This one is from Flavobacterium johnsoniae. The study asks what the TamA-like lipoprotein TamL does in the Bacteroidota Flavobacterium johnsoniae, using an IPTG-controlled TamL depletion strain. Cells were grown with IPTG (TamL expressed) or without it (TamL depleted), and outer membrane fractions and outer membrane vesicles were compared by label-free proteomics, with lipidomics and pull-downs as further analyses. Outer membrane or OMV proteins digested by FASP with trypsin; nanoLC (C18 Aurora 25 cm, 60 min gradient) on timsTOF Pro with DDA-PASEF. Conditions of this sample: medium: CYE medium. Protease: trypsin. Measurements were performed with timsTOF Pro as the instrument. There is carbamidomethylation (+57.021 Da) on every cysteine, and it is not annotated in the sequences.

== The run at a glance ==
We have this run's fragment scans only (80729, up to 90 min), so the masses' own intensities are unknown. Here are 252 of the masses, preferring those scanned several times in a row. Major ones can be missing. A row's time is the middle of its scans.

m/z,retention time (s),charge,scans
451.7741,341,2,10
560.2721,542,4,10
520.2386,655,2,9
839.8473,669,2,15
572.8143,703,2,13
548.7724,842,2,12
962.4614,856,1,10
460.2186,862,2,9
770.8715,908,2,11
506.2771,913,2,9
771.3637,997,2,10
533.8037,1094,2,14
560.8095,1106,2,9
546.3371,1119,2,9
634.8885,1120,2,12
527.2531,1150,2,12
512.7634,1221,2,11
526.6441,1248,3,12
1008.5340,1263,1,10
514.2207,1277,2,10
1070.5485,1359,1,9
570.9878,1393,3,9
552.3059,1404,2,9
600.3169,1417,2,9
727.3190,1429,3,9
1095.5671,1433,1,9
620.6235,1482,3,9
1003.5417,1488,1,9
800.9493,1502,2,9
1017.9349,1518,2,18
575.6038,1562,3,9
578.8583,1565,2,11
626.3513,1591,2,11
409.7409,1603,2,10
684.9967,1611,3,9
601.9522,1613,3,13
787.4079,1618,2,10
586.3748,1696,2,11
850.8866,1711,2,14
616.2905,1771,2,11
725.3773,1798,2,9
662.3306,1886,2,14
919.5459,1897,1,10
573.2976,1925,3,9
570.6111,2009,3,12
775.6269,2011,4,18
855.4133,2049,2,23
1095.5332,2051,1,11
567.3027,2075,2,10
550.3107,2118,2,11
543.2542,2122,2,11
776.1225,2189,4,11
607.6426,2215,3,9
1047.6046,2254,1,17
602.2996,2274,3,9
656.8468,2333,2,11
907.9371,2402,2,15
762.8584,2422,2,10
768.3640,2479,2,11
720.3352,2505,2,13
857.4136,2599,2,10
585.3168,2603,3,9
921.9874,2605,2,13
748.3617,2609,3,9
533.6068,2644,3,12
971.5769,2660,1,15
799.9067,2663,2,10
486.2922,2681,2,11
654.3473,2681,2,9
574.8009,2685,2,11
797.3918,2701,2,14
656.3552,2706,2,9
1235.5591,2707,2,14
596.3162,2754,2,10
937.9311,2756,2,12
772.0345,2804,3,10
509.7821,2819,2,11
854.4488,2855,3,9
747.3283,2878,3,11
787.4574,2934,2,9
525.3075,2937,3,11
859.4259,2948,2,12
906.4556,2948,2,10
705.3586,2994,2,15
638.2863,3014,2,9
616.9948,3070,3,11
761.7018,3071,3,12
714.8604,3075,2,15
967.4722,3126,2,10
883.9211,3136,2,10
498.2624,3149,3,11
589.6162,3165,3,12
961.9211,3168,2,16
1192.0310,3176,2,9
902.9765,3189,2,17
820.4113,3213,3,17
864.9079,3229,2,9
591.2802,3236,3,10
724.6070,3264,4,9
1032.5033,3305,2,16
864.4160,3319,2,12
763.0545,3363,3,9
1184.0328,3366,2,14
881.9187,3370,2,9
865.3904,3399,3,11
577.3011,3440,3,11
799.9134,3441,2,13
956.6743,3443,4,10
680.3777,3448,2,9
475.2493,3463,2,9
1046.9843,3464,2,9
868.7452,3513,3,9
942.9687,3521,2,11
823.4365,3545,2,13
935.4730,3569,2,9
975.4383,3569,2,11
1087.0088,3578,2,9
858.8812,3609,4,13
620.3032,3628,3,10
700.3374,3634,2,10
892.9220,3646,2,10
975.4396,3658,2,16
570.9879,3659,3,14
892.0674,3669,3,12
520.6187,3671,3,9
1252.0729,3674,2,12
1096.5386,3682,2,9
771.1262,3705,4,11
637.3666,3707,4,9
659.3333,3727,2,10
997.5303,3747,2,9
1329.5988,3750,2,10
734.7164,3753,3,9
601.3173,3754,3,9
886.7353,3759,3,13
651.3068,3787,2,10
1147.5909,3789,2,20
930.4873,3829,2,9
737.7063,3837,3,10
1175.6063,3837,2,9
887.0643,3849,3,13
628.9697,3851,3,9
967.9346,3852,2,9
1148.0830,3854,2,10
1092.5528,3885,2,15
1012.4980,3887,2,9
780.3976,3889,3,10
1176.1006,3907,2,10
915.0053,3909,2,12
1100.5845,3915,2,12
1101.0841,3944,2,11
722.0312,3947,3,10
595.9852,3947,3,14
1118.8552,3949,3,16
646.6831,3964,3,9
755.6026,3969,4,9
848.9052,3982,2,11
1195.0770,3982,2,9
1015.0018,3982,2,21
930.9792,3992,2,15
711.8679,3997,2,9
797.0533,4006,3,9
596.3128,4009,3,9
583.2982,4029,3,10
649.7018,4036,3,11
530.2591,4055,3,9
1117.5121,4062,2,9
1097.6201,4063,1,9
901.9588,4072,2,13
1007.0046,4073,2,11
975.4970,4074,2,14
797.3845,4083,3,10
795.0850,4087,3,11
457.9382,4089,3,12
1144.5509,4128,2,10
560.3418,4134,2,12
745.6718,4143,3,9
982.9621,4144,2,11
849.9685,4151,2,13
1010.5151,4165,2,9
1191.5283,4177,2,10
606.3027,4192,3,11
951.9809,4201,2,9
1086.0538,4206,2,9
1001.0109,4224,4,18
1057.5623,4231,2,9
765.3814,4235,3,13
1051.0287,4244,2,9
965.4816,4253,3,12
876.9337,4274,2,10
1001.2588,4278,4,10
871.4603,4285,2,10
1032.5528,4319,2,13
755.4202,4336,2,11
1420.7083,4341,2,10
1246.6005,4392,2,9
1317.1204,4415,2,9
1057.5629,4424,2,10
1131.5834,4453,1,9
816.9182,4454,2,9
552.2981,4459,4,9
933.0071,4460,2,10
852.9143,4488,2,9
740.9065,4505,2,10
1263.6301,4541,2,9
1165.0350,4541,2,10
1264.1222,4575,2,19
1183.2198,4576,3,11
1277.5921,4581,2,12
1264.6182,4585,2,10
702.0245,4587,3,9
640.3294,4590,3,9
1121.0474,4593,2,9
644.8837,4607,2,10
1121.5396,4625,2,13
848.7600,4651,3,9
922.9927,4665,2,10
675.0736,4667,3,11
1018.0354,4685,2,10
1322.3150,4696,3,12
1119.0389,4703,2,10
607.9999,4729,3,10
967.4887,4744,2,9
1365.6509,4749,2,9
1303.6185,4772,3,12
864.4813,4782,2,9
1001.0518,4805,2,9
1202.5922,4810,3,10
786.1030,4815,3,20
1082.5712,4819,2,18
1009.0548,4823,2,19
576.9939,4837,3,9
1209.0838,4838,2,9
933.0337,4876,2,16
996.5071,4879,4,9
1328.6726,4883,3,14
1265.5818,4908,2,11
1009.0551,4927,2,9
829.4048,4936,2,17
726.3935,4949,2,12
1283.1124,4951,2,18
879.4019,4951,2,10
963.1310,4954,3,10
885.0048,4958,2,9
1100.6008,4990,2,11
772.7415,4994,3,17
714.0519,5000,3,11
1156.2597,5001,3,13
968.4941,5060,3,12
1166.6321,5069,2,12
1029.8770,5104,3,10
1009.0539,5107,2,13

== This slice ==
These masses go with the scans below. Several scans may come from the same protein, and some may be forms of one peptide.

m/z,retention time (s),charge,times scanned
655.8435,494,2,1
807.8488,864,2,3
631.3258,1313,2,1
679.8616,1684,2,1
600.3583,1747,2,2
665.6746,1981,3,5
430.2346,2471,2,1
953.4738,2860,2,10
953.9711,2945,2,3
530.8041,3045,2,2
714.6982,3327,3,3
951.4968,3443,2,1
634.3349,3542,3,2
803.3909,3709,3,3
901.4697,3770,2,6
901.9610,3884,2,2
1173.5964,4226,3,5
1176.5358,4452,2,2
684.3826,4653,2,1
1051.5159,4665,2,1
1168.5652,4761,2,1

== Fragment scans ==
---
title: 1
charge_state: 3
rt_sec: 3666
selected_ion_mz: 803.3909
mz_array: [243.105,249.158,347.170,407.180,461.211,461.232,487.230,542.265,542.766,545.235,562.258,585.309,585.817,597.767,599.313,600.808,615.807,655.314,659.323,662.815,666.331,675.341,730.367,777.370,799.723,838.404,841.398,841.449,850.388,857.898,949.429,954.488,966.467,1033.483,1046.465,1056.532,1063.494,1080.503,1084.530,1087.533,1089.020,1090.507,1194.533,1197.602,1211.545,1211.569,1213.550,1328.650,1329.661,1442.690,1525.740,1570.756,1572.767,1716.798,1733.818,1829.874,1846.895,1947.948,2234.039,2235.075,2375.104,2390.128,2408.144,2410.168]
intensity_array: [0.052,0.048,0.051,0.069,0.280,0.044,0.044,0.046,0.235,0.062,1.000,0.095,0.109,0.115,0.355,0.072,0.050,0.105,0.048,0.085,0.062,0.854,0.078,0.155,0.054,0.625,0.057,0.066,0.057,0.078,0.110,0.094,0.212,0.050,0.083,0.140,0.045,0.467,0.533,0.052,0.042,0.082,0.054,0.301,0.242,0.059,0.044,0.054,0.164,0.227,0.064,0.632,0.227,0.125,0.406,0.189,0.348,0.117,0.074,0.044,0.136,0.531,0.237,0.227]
Fragment matches: 1084.53 b9, 542.77 b9(2+), 1197.60 b10 +L, 599.31 b10(2+), 1328.65 b11 +M, 1442.69 b12 +N, 1570.76 b13 +Q, 1733.82 b14 +Y, 1846.90 b15 +L, 1947.95 b16 +T, 1089.02 y18-18(2+), 777.37 b13-17(2+), 1716.80 b14-17, 1829.87 b15-17, 1056.53 a9, 487.23 internal LMNQ, 1329.66 b11+i
Suggested sequence: IVLRDENDELMNQYLTNNGR with an M+1 precursor
Conf.: 0.20
Other possibilities: DFKGDTREVYLTGEAFFDVAK - 0.15
The fragments do not clearly separate these candidates.
Protein: Thioredoxin family protein (Fjoh_0571, A5FMG8), if the peptide is right

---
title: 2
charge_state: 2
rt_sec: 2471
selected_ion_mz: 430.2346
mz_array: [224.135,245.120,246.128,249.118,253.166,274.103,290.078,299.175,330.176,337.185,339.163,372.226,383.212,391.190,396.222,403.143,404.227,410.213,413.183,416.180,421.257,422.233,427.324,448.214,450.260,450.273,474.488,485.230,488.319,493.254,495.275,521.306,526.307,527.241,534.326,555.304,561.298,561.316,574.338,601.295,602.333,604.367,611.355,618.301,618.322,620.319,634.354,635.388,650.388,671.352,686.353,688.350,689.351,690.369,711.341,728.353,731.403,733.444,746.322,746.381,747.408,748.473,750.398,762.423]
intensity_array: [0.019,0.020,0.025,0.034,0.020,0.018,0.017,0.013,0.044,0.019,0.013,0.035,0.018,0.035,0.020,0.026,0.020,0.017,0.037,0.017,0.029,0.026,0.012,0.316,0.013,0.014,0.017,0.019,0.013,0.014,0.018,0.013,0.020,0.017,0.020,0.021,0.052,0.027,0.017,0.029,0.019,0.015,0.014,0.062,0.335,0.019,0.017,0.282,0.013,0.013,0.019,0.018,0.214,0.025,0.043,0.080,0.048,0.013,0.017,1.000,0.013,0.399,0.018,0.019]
Fragment matches: 391.19 y3 +ESR, 448.21 y4 +G, 561.30 y5 +I, 618.32 y6 +G, 689.35 y7 +A, 746.38 y8 +G, 299.18 b4, 245.12 y2-17, 601.30 y6-17, 671.35 y7-18, 224.14 b3-18, 274.10 internal GES
Suggested sequence: IGAGIGESR
Conf.: 0.99
Protein: Long-chain fatty acid transport protein (Fjoh_1412, A5FK27)

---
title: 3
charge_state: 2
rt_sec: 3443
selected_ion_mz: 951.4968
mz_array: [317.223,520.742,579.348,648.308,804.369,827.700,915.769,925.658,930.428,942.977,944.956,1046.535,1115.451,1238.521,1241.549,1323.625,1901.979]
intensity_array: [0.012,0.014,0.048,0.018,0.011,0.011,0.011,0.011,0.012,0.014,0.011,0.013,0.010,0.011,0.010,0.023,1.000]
Fragment matches: 579.35 y5, 648.31 b5, 1046.54 b9, 1323.63 b11 +YN, 930.43 b8-17, 942.98 prec-17(2+), 1901.98 prec
Suggested sequence: TRFNEAVQ[Deamidated]VYNGYVLK
Conf.: 0.45
Other possibilities: TRFNEAVQVYN[Deamidated]GYVLK - 0.05
Same sequence; the site is what is uncertain.
Protein: LemA protein (SAMN05444388_113102, A0A1M6S338), if the peptide is right

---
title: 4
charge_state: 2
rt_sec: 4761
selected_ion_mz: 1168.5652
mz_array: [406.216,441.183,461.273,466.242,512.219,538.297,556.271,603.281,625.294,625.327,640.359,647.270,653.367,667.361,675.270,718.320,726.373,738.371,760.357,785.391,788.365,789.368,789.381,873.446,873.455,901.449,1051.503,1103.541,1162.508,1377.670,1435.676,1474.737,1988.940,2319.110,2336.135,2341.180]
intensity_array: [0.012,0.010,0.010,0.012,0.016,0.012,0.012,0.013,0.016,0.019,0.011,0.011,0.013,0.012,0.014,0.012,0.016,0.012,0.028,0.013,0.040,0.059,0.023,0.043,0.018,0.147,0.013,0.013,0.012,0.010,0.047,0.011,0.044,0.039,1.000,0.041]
Fragment matches: 538.30 y4, 625.33 y5 +S, 726.37 y6 +T, 873.45 y7 +F, 1435.68 y12, 1988.94 y17, 1051.50 y18(2+) +I, 625.29 b6, 788.37 b7 +Y, 901.45 b8 +I
Suggested sequence: YAIGGYYIPNYTSFTSYLSR
Conf.: 0.90
Protein: Long-chain fatty acid transport protein (Fjoh_1412, A5FK27)

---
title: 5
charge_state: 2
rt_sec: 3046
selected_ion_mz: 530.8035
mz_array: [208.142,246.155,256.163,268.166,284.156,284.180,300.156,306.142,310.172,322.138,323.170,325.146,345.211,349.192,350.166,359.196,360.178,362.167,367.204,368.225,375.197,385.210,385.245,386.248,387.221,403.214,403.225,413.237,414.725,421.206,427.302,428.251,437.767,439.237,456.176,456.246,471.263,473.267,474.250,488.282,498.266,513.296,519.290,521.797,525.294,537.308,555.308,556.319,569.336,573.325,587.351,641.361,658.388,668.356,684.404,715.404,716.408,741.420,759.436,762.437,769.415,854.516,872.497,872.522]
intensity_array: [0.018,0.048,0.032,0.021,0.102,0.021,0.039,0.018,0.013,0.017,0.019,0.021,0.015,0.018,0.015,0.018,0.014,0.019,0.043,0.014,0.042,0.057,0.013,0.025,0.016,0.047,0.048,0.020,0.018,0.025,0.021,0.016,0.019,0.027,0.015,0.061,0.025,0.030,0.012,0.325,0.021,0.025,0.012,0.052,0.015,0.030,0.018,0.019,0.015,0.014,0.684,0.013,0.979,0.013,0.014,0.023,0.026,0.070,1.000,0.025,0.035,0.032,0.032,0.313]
Fragment matches: 246.16 y2 +AR, 375.20 y3 +E, 488.28 y4 +I, 587.35 y5 +V, 658.39 y6 +A, 759.44 y7 +T, 872.52 y8 +L, 403.21 b4, 474.25 b5 +A, 573.33 b6 +V, 471.26 y4-17, 569.34 y5-18, 641.36 y6-17, 741.42 y7-18, 854.52 y8-18, 428.25 y8-17(2+), 284.16 b3-18, 385.21 b4-18, 456.25 b5-18, 555.31 b6-18, 521.80 prec-18(2+), 385.25 internal LTAV, 387.22 internal TLTA, 413.24 internal AVIE
Suggested sequence: STLTAVIEAR
Conf.: 0.99
Protein: LemA protein (SAMN05444388_113102, A0A1M6S338)

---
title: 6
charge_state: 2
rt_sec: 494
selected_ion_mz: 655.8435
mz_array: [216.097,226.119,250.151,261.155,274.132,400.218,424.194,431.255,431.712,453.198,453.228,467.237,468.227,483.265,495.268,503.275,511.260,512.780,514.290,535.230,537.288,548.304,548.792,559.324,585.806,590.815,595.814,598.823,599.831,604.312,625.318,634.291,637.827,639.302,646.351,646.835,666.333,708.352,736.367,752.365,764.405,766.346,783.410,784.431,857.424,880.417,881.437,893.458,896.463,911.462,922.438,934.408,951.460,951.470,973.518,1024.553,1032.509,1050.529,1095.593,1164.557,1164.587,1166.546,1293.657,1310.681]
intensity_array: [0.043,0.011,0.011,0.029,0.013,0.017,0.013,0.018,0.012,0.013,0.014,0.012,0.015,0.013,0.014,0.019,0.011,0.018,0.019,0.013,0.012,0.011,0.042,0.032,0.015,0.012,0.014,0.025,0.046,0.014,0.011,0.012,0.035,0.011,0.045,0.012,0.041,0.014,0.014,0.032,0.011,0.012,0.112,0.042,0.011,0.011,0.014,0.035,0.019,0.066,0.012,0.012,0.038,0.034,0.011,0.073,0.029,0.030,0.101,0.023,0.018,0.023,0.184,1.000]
Fragment matches: 261.16 y2 +NK, 431.26 y4 +AV, 559.32 y5 +Q, 646.35 y6 +S, 783.41 y7 +H, 911.46 y8 +Q, 1024.55 y9 +L, 512.78 y9(2+), 1095.59 y10 +A, 548.30 y10(2+), 598.82 y11(2+) +T, 216.10 b2 +NT, 400.22 b4 +AL, 752.37 b7 +QHS, 880.42 b8 +Q, 951.46 b9 +A, 1050.53 b10 +V, 1164.59 b11 +N, 893.46 y8-18, 511.26 b5-17, 431.71 b8-18(2+), 467.24 b9-18(2+), 1032.51 b10-18, 646.84 prec-18(2+), 1310.68 prec, 424.19 internal HSQA
Suggested sequence: NTALQHSQAVNK
Conf.: 0.99
Protein: LemA protein (SAMN05444388_113102, A0A1M6S338)

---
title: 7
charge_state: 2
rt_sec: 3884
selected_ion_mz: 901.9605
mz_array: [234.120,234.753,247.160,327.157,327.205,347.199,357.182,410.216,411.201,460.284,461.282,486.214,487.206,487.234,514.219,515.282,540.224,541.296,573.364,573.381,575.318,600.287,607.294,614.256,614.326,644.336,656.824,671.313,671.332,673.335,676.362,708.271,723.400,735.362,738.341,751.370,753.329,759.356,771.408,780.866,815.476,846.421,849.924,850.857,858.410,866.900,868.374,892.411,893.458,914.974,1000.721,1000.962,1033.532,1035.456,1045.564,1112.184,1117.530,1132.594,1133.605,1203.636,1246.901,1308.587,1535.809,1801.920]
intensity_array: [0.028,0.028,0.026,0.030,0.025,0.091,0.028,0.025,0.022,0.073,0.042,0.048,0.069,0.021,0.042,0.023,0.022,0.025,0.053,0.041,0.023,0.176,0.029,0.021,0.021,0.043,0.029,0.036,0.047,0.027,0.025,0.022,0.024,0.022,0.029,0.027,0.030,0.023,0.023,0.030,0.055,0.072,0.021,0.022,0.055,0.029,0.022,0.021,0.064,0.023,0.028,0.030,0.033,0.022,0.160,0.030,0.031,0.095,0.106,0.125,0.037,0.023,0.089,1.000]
Fragment matches: 347.20 y3 +TAR, 460.28 y4 +L, 573.36 y5 +I, 815.48 y7 +NQ, 1045.56 y9 +TE, 1132.59 y10 +S, 1203.64 y11 +A, 487.21 b4, 600.29 b5 +L, 671.33 b6 +A, 893.46 prec-17(2+), 1133.61 y10+i
Suggested sequence: LQ[Deamidated]DELASTENQILTAR
Conf.: 0.90
Protein: LemA protein (SAMN05444388_113102, A0A1M6S338)

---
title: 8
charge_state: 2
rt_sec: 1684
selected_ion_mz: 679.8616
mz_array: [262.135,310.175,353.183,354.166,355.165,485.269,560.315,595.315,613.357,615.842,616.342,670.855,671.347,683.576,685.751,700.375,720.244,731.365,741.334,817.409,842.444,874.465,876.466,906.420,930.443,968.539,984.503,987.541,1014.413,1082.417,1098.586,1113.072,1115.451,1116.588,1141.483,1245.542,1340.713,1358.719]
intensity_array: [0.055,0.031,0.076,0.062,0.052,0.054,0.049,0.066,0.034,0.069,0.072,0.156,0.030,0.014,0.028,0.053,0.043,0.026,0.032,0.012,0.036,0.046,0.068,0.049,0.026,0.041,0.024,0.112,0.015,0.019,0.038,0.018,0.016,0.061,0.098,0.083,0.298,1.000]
Fragment matches: 262.14 y2 +DK, 874.47 y7, 987.54 y8 +L, 1116.59 y9 +E, 485.27 b4, 613.36 b5 +K, 984.50 b8 +NEQ, 1098.59 y9-18, 354.17 b3-18, 670.86 prec-18(2+), 671.35 prec-17(2+), 1358.72 prec
Suggested sequence: ELELKNEQLDK
Conf.: 0.99
Protein: Caldesmon (Fjoh_4622, A5FB05)

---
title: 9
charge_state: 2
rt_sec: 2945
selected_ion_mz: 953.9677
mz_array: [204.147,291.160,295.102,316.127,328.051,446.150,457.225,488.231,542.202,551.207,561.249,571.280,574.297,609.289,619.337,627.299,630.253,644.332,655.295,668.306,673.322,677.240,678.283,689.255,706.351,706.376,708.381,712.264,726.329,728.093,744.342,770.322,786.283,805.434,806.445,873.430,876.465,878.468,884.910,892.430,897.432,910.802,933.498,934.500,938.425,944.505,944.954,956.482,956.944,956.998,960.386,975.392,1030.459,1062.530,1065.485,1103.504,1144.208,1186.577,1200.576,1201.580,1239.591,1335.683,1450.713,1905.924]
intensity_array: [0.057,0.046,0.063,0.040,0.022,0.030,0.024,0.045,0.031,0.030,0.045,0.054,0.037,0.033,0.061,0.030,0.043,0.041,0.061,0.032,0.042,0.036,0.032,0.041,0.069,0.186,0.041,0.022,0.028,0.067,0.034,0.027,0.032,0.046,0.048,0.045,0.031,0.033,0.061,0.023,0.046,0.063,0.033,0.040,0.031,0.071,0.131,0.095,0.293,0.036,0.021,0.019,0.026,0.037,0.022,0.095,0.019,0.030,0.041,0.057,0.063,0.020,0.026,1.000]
Fragment matches: 619.34 y6, 706.38 y7 +S, 805.43 y8 +V, 876.47 y9 +A, 933.50 y10 +G, 1062.53 y11 +E, 1335.68 y14 +TAT, 1450.71 y15 +N[Deamidated], 897.43 y18(2+) +LDD, 457.23 b4, 744.34 b7 +N[Deamidated]TA, 1201.58 b12, 655.30 b6-18, 726.33 b7-18, 944.95 prec-18(2+)
Suggested sequence: ILDDN[Deamidated]TATEGAVSSQLSGK
Conf.: 0.95
Protein: Long-chain fatty acid transport protein (Fjoh_1412, A5FK27)

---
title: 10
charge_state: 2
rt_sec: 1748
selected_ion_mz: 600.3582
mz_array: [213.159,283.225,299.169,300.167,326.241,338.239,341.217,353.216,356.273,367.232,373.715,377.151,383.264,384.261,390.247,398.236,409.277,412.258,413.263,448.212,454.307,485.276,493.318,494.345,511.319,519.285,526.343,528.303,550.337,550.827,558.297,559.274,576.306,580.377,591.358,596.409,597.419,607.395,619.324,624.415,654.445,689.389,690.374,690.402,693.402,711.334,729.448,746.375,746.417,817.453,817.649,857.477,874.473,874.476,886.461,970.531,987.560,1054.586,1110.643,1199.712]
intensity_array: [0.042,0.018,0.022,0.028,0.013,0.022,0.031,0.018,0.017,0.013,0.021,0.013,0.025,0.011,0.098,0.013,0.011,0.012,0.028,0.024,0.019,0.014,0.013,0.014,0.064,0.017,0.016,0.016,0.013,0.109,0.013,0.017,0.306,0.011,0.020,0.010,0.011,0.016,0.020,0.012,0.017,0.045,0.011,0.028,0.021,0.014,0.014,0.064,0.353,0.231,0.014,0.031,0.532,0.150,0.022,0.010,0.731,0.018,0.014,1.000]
Fragment matches: 390.25 y3 +SRK, 519.29 y4 +E, 576.31 y5 +G, 689.39 y6 +I, 746.42 y7 +G, 373.72 y7(2+), 817.45 y8 +A, 874.47 y9 +G, 987.56 y10 +I, 550.83 y11(2+) +I, 213.16 b2 +VI, 326.24 b3 +I, 383.26 b4 +G, 454.31 b5 +A, 511.32 b6 +G, 624.42 b7 +I, 558.30 y5-18, 559.27 y5-17, 970.53 y10-17, 485.28 y10-18(2+), 493.32 b6-18, 596.41 a7, 591.36 prec-18(2+), 1199.71 prec, 299.17 internal IGAG
Suggested sequence: VIIGAGIGESRK
Conf.: 0.99
Protein: Long-chain fatty acid transport protein (Fjoh_1412, A5FK27)

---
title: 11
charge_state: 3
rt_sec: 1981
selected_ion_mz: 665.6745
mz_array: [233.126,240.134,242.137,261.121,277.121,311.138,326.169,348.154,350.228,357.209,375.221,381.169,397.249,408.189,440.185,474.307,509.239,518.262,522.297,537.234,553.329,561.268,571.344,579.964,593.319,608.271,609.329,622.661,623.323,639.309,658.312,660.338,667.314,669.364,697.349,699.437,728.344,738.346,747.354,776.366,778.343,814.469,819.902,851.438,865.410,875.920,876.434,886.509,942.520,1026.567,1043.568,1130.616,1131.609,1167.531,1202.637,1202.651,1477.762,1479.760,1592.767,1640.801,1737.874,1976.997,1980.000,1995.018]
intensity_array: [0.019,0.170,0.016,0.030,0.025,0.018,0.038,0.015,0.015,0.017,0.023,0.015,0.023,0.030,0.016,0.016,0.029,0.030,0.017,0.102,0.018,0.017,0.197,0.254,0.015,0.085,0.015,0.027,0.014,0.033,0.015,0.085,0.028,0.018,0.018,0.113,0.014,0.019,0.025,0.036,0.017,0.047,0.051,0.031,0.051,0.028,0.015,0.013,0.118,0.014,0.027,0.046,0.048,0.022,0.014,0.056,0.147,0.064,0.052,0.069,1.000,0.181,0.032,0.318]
Fragment matches: 375.22 y3 +EVK, 571.34 y5 +PV, 699.44 y6 +K, 350.23 y6(2+), 814.47 y7 +D, 942.52 y9 +GA, 1043.57 y10 +T, 522.30 y10(2+), 1130.62 y11 +S, 1477.76 y14 +FEA, 1640.80 y15 +Y, 1737.87 y16 +P, 579.96 y16(3+), 622.66 y17(3+) +K, 518.26 b4, 865.41 b7 +FEA, 357.21 y3-18, 553.33 y5-18, 1026.57 y10-17, 240.13 b2-18, 776.37 b6-18, 1995.02 prec, 277.12 internal FE, 311.14 internal YF, 326.17 internal PVE, 348.15 internal FEA, 408.19 internal PYF, 440.19 internal YFE, 537.23 internal PYFE, 608.27 internal PYFEA
Suggested sequence: EKPYFEASTGADKPVEVK
Conf.: 0.99
Protein: LemA protein (SAMN05444388_113102, A0A1M6S338)

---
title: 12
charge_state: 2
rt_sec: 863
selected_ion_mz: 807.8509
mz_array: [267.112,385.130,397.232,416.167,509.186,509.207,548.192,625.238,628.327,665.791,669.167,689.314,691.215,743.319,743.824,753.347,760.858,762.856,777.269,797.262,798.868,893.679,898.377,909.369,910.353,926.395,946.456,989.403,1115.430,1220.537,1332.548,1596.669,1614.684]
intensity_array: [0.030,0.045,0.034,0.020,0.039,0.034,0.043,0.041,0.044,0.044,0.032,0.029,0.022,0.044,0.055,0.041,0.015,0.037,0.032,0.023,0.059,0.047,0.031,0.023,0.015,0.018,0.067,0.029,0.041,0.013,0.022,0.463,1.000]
Fragment matches: 689.31 y5, 946.46 y8 +GSI, 1220.54 y10 +NC, 743.32 y12(2+) +HQ, 267.11 b2 +EH, 509.21 b4 +QN, 926.40 b8, 665.79 y11-18(2+), 909.37 b8-17, 1614.68 prec, 743.82 y12(2+)+i
Suggested sequence: EHQNCGSIYYESK
Conf.: 0.90
Protein: Caldesmon (Fjoh_4622, A5FB05)

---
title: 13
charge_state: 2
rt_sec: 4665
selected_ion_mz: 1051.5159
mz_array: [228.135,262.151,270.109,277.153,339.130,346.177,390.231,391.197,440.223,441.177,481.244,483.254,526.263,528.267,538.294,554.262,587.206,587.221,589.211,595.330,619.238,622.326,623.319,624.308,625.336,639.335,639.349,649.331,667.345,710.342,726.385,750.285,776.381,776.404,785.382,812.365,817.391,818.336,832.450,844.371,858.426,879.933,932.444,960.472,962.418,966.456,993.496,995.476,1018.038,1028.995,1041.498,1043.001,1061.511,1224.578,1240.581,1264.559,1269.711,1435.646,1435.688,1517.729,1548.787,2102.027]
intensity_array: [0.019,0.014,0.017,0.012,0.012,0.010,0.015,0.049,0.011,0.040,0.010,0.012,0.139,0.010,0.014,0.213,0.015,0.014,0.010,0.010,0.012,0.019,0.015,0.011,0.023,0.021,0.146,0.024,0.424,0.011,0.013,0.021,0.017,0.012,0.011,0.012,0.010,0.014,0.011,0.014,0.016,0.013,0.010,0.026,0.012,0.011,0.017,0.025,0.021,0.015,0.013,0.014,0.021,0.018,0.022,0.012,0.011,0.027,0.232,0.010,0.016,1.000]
Relative to scan 4, this peptide measures about 234.10 Da lighter. Recurring here: that scan's y4, y5, y6 and y12. Shifted by that mass: scan 4's b6 to 391.20 (b4 here), b7 to 554.26 (b5 here), b8 to 667.35 (b6 here).
Fragment matches: 262.15 y2 +SR, 538.29 y4 +YL, 625.34 y5 +S, 726.39 y6 +T, 960.47 y8 +SF, 1061.51 y9 +T, 1224.58 y10 +Y, 1435.69 y12 +PN, 1548.79 y13 +I, 966.46 y16(2+) +GYY, 228.14 b3 +IGG, 391.20 b4 +Y, 554.26 b5 +Y, 667.35 b6 +I, 1041.50 b9 +PNY, 649.33 b6-18, 526.26 a5, 639.35 a6, 1043.00 prec-17(2+), 2102.03 prec, 441.18 internal GGYY
Suggested sequence: IGGYYIPNYTSFTSYLSR
Conf.: 0.99
Protein: Long-chain fatty acid transport protein (Fjoh_1412, A5FK27)

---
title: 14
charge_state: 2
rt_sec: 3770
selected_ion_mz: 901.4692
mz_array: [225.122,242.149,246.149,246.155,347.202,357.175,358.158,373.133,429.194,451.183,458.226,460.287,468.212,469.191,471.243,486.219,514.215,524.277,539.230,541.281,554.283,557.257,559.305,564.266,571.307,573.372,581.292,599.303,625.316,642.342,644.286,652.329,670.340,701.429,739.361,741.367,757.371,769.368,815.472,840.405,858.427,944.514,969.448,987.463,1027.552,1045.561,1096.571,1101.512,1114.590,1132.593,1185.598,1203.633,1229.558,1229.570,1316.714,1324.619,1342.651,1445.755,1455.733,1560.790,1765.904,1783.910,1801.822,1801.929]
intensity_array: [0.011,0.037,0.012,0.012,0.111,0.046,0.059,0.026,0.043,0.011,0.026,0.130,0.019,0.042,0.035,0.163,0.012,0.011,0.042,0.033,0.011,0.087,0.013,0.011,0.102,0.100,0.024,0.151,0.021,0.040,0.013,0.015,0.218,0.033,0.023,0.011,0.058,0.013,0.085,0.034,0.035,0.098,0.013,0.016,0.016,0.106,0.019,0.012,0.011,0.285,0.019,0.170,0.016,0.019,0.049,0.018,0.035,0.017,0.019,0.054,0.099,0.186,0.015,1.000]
Against scan 7, this peptide measures about 0.98 Da lighter. The peaks in common include scan 7's y3, y4, y5, y7, y9, y10 and y11. Shifted by that mass: scan 7's b4 to 486.22, b5 to 599.30, b6 to 670.34.
Fragment matches: 246.16 y2 +AR, 347.20 y3 +T, 460.29 y4 +L, 573.37 y5 +I, 701.43 y6 +Q, 815.47 y7 +N, 944.51 y8 +E, 1045.56 y9 +T, 1132.59 y10 +S, 1203.63 y11 +A, 1316.71 y12 +L, 1445.76 y13 +E, 1560.79 y14 +D, 242.15 b2 +LQ, 357.18 b3 +D, 486.22 b4 +E, 599.30 b5 +L, 670.34 b6 +A, 757.37 b7 +S, 858.43 b8 +T, 987.46 b9 +E, 1101.51 b10 +N, 1229.57 b11 +Q, 1342.65 b12 +I, 1455.73 b13 +L, 1027.55 y9-18, 1114.59 y10-18, 225.12 b2-17, 468.21 b4-18, 469.19 b4-17, 581.29 b5-18, 652.33 b6-18, 739.36 b7-18, 840.41 b8-18, 969.45 b9-18, 458.23 a4, 571.31 a5, 642.34 a6, 1801.93 prec, 358.16 internal DEL, 373.13 internal QDE
Suggested sequence: LQDELASTENQILTAR
Conf.: 0.99
Protein: LemA protein (SAMN05444388_113102, A0A1M6S338)

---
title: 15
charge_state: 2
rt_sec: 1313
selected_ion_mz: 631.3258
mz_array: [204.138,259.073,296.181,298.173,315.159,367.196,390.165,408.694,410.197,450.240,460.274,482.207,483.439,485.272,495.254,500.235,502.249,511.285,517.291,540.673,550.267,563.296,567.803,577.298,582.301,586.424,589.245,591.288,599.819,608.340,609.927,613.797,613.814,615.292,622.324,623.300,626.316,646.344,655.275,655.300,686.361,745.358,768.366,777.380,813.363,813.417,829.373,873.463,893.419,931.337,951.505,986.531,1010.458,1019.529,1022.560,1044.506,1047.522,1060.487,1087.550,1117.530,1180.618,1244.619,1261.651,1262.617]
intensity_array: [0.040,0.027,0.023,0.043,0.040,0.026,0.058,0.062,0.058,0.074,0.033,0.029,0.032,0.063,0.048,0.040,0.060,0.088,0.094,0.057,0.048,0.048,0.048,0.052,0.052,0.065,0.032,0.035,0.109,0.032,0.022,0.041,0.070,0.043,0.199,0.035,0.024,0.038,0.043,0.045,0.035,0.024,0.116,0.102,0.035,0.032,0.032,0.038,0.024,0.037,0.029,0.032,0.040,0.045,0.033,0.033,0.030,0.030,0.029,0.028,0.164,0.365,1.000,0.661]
Fragment matches: 460.27 y4, 517.29 y5 +G, 646.34 y6 +E, 777.38 y7 +M, 1019.53 y9 +NK, 485.27 b4, 745.36 b6 +ME, 1044.51 b9 +GEI, 315.16 y6-17(2+), 622.32 prec-18(2+), 1261.65 prec
Suggested sequence: ELNKMEGEIAK
Conf.: 0.90
Protein: Caldesmon (Fjoh_4622, A5FB05)

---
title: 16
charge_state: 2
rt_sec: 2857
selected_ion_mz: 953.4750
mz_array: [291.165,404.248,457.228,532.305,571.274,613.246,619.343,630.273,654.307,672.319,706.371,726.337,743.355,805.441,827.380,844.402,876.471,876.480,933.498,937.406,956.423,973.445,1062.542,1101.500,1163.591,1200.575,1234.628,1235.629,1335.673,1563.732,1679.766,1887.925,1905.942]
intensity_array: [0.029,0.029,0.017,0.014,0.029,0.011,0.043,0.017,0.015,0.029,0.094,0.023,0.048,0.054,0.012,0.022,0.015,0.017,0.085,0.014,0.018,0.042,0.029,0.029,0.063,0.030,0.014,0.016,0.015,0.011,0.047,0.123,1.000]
Against scan 9, the neutral mass is about 0.99 Da lighter. The peaks in common include scan 9's b4, y6, y7, y8, y9, y10, y11 and y14. Moved by the same mass: that scan's b7 to 743.36, b12 to 1200.58.
Fragment matches: 291.17 y3 +SGK, 404.25 y4 +L, 532.31 y5 +Q, 619.34 y6 +S, 706.37 y7 +S, 805.44 y8 +V, 876.48 y9 +A, 933.50 y10 +G, 1062.54 y11 +E, 1163.59 y12 +T, 1234.63 y13 +A, 1335.67 y14 +T, 1679.77 y17 +DDN, 457.23 b4, 571.27 b5 +N, 672.32 b6 +T, 743.36 b7 +A, 844.40 b8 +T, 973.45 b9 +E, 1101.50 b11 +GA, 1200.58 b12 +V, 654.31 b6-18, 726.34 b7-17, 827.38 b8-17, 956.42 b9-17, 1905.94 prec, 1235.63 y13+i
Suggested sequence: ILDDNTATEGAVSSQLSGK
Conf.: 0.99
Protein: Long-chain fatty acid transport protein (Fjoh_1412, A5FK27)

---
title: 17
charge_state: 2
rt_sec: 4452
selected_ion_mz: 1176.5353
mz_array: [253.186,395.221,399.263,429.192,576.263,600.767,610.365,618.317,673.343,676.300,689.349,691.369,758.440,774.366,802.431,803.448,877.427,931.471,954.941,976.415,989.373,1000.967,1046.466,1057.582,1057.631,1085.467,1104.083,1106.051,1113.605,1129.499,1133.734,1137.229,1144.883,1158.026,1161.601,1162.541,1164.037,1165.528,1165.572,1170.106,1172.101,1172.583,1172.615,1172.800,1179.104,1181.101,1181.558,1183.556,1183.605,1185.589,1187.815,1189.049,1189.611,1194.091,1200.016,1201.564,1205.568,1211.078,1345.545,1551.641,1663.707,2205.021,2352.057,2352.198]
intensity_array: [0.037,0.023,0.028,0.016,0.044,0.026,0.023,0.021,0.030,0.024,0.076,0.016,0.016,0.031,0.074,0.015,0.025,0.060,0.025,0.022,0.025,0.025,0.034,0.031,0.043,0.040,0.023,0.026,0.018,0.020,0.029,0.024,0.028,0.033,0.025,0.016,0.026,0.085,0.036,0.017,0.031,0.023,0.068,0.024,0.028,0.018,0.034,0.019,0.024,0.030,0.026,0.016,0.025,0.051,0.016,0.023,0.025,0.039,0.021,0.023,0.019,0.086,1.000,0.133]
Fragment matches: 877.43 y7, 1663.71 y14, 689.35 b6, 802.43 b7 +I, 931.47 b8 +E, 1046.47 b18(2+), 2205.02 b19 +L, 2352.06 prec
Suggested sequence: ALELDFIEGNDEEEETKELE
Conf.: 0.90
Protein: Caldesmon (Fjoh_4622, A5FB05)

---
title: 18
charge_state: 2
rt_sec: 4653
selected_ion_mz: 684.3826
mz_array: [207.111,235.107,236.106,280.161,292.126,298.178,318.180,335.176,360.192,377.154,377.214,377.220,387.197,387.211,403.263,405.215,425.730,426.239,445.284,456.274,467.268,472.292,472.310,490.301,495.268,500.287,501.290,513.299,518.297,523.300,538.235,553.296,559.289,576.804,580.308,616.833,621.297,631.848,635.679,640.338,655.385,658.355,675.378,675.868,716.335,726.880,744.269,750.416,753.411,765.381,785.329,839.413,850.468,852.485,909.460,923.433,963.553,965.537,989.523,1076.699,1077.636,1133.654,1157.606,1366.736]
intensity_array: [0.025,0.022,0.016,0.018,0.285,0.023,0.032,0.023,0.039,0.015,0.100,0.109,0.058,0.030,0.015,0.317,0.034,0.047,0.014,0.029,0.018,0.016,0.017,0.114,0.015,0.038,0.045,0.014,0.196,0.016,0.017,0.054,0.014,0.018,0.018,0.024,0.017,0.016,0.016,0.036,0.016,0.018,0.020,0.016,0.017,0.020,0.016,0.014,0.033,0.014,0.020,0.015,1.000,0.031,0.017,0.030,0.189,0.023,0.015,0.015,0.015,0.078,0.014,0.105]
Fragment matches: 553.30 y5, 640.34 y6 +S, 753.41 y7 +L, 377.21 y7(2+), 850.47 y8 +P, 425.73 y8(2+), 963.55 y9 +I, 1133.65 y11 +GL, 235.11 b2 +SF, 292.13 b3 +G, 405.22 b4 +L, 518.30 b5 +I, 631.85 y12-18(2+), 387.20 b4-18, 500.29 b5-18, 207.11 a2, 377.22 a4, 490.30 a5, 675.38 prec-18(2+), 675.87 prec-17(2+), 298.18 internal PLS, 318.18 internal FGL
Suggested sequence: SFGLIPLSSVGYK
Conf.: 0.99
Protein: Long-chain fatty acid transport protein (Fjoh_1412, A5FK27)

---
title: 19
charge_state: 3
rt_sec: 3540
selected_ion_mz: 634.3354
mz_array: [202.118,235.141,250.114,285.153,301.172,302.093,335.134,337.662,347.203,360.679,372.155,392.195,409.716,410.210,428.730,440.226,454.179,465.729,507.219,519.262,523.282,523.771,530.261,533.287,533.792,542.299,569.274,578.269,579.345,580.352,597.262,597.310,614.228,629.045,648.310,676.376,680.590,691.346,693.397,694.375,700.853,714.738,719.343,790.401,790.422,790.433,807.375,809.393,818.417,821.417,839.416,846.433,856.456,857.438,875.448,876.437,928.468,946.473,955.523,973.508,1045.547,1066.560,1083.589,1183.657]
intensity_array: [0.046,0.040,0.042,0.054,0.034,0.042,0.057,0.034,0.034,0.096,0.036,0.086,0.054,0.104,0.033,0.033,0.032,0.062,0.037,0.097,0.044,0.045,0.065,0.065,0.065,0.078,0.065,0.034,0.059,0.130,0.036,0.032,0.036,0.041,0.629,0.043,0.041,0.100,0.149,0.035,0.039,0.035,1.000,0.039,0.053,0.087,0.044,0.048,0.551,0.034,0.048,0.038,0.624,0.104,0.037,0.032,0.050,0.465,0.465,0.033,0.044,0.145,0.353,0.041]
Fragment matches: 579.35 y5, 693.40 y6 +N, 347.20 y6(2+), 856.46 y7 +Y, 428.73 y7(2+), 955.52 y8 +V, 1083.59 y9 +Q, 542.30 y9(2+), 519.26 b4, 648.31 b5 +E, 719.34 b6 +A, 818.42 b7 +V, 409.72 b7(2+), 946.47 b8 +Q, 1045.55 b9 +V, 523.28 b9(2+), 821.42 b14(2+), 676.38 y6-17, 839.42 y7-17, 1066.56 y9-17, 533.79 y9-17(2+), 928.47 b8-18, 790.42 a7, 335.13 internal YNG
Suggested sequence: TRFNEAVQVYNGYVLK
Conf.: 0.99
Protein: LemA protein (SAMN05444388_113102, A0A1M6S338)

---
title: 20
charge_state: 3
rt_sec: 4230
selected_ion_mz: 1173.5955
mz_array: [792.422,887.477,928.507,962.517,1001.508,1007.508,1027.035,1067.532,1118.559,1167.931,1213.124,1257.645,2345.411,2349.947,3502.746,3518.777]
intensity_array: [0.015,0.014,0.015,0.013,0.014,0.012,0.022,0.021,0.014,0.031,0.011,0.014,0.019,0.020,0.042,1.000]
Fragment matches: 792.42 y8, 1007.51 y10 +QS, 1067.53 y20(2+), 887.48 b9, 962.52 b19(2+), 1167.93 prec-17(3+), 3518.78 prec
Suggested sequence: AKATSVTIDPSNVTPEQLAQFNQAQSGVSSSLSR
Conf.: 0.60
Protein: LemA protein (SAMN05444388_113102, A0A1M6S338), if the peptide is right

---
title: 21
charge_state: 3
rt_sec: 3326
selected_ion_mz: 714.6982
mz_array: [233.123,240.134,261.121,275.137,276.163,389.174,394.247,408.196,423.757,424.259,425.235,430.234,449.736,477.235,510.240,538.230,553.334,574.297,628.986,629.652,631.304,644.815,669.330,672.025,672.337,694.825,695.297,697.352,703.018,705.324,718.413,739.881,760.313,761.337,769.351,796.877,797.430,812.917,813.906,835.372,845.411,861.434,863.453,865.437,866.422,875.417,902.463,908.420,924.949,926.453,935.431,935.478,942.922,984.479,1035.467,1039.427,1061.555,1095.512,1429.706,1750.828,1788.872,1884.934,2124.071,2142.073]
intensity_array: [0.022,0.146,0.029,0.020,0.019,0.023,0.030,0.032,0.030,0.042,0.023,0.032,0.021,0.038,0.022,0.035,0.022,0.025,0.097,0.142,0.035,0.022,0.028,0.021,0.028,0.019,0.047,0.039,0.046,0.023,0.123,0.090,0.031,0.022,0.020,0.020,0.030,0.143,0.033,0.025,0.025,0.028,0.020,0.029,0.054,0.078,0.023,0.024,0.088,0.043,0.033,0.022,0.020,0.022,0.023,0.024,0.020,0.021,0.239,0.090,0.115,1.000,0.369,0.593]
Against scan 11, this peptide measures about 147.07 Da heavier. Shifted by that mass, divided by the ion's charge: that scan's y5 to 718.41 (y6 here), y6(2+) to 423.76 (y7(2+) here), y16 to 1884.93 (y17 here), y16(3+) to 628.99 (y17(3+) here).
Fragment matches: 718.41 y6, 423.76 y7(2+) +K, 812.92 y15(2+), 1884.93 y17 +PY, 628.99 y17(3+), 875.42 b16(2+), 924.95 b17(2+) +V, 240.13 b2-18, 389.17 b6-17(2+), 1035.47 b9-18, 866.42 b16-18(2+), 2142.07 prec, 425.24 internal PVEV, 553.33 internal PVEVK
Suggested sequence: EKPYFEASTGADKPVEVKF
Conf.: 0.90
Protein: LemA protein (SAMN05444388_113102, A0A1M6S338)

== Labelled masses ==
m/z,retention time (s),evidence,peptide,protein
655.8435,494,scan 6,NTALQHSQAVNK,LemA protein (A0A1M6S338)
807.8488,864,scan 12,EHQNCGSIYYESK,Caldesmon (A5FB05)
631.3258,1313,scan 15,ELNKMEGEIAK,Caldesmon (A5FB05)
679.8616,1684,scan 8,ELELKNEQLDK,Caldesmon (A5FB05)
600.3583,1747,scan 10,VIIGAGIGESRK,Long-chain fatty acid transport protein (A5FK27)
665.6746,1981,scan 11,EKPYFEASTGADKPVEVK,LemA protein (A0A1M6S338)
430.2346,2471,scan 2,IGAGIGESR,Long-chain fatty acid transport protein (A5FK27)
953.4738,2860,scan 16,ILDDNTATEGAVSSQLSGK,Long-chain fatty acid transport protein (A5FK27)
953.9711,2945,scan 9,ILDDN[Deamidated]TATEGAVSSQLSGK,Long-chain fatty acid transport protein (A5FK27)
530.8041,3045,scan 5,STLTAVIEAR,LemA protein (A0A1M6S338)
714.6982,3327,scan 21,EKPYFEASTGADKPVEVKF,LemA protein (A0A1M6S338)
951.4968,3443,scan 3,TRFNEAVQ[Deamidated]VYNGYVLK (only a guess),"LemA protein (A0A1M6S338), if the peptide is right"
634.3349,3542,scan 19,TRFNEAVQVYNGYVLK,LemA protein (A0A1M6S338)
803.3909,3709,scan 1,IVLRDENDELMNQYLTNNGR with an M+1 precursor (only a guess),"Thioredoxin family protein (A5FMG8), if the peptide is right"
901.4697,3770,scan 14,LQDELASTENQILTAR,LemA protein (A0A1M6S338)
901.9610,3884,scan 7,LQ[Deamidated]DELASTENQILTAR,LemA protein (A0A1M6S338)
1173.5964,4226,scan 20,AKATSVTIDPSNVTPEQLAQFNQAQSGVSSSLSR (uncertain),"LemA protein (A0A1M6S338), if the peptide is right"
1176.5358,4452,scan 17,ALELDFIEGNDEEEETKELE,Caldesmon (A5FB05)
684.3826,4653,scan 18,SFGLIPLSSVGYK,Long-chain fatty acid transport protein (A5FK27)
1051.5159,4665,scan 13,IGGYYIPNYTSFTSYLSR,Long-chain fatty acid transport protein (A5FK27)
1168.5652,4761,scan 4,YAIGGYYIPNYTSFTSYLSR,Long-chain fatty acid transport protein (A5FK27)

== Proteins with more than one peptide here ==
- Scans 2, 4, 9, 10, 13, 16 and 18: 6 peptides of Long-chain fatty acid transport protein (Fjoh_1412, A5FK27). These scans cover residues 114-145, 264-275 and 308-327 of its 409 residues.
- Scans 5, 6, 7, 11, 14, 19 and 21: 6 peptides of LemA protein (SAMN05444388_113102, A0A1M6S338). These scans cover residues 27-38, 70-79, 133-164 and 176-194 of its 194 residues. Scans 3 and 20 may belong here too.
- Scans 8, 12, 15 and 17: 4 peptides of Caldesmon (Fjoh_4622, A5FB05). These scans cover residues 44-54, 117-127, 240-252 and 408-427 of its 427 residues.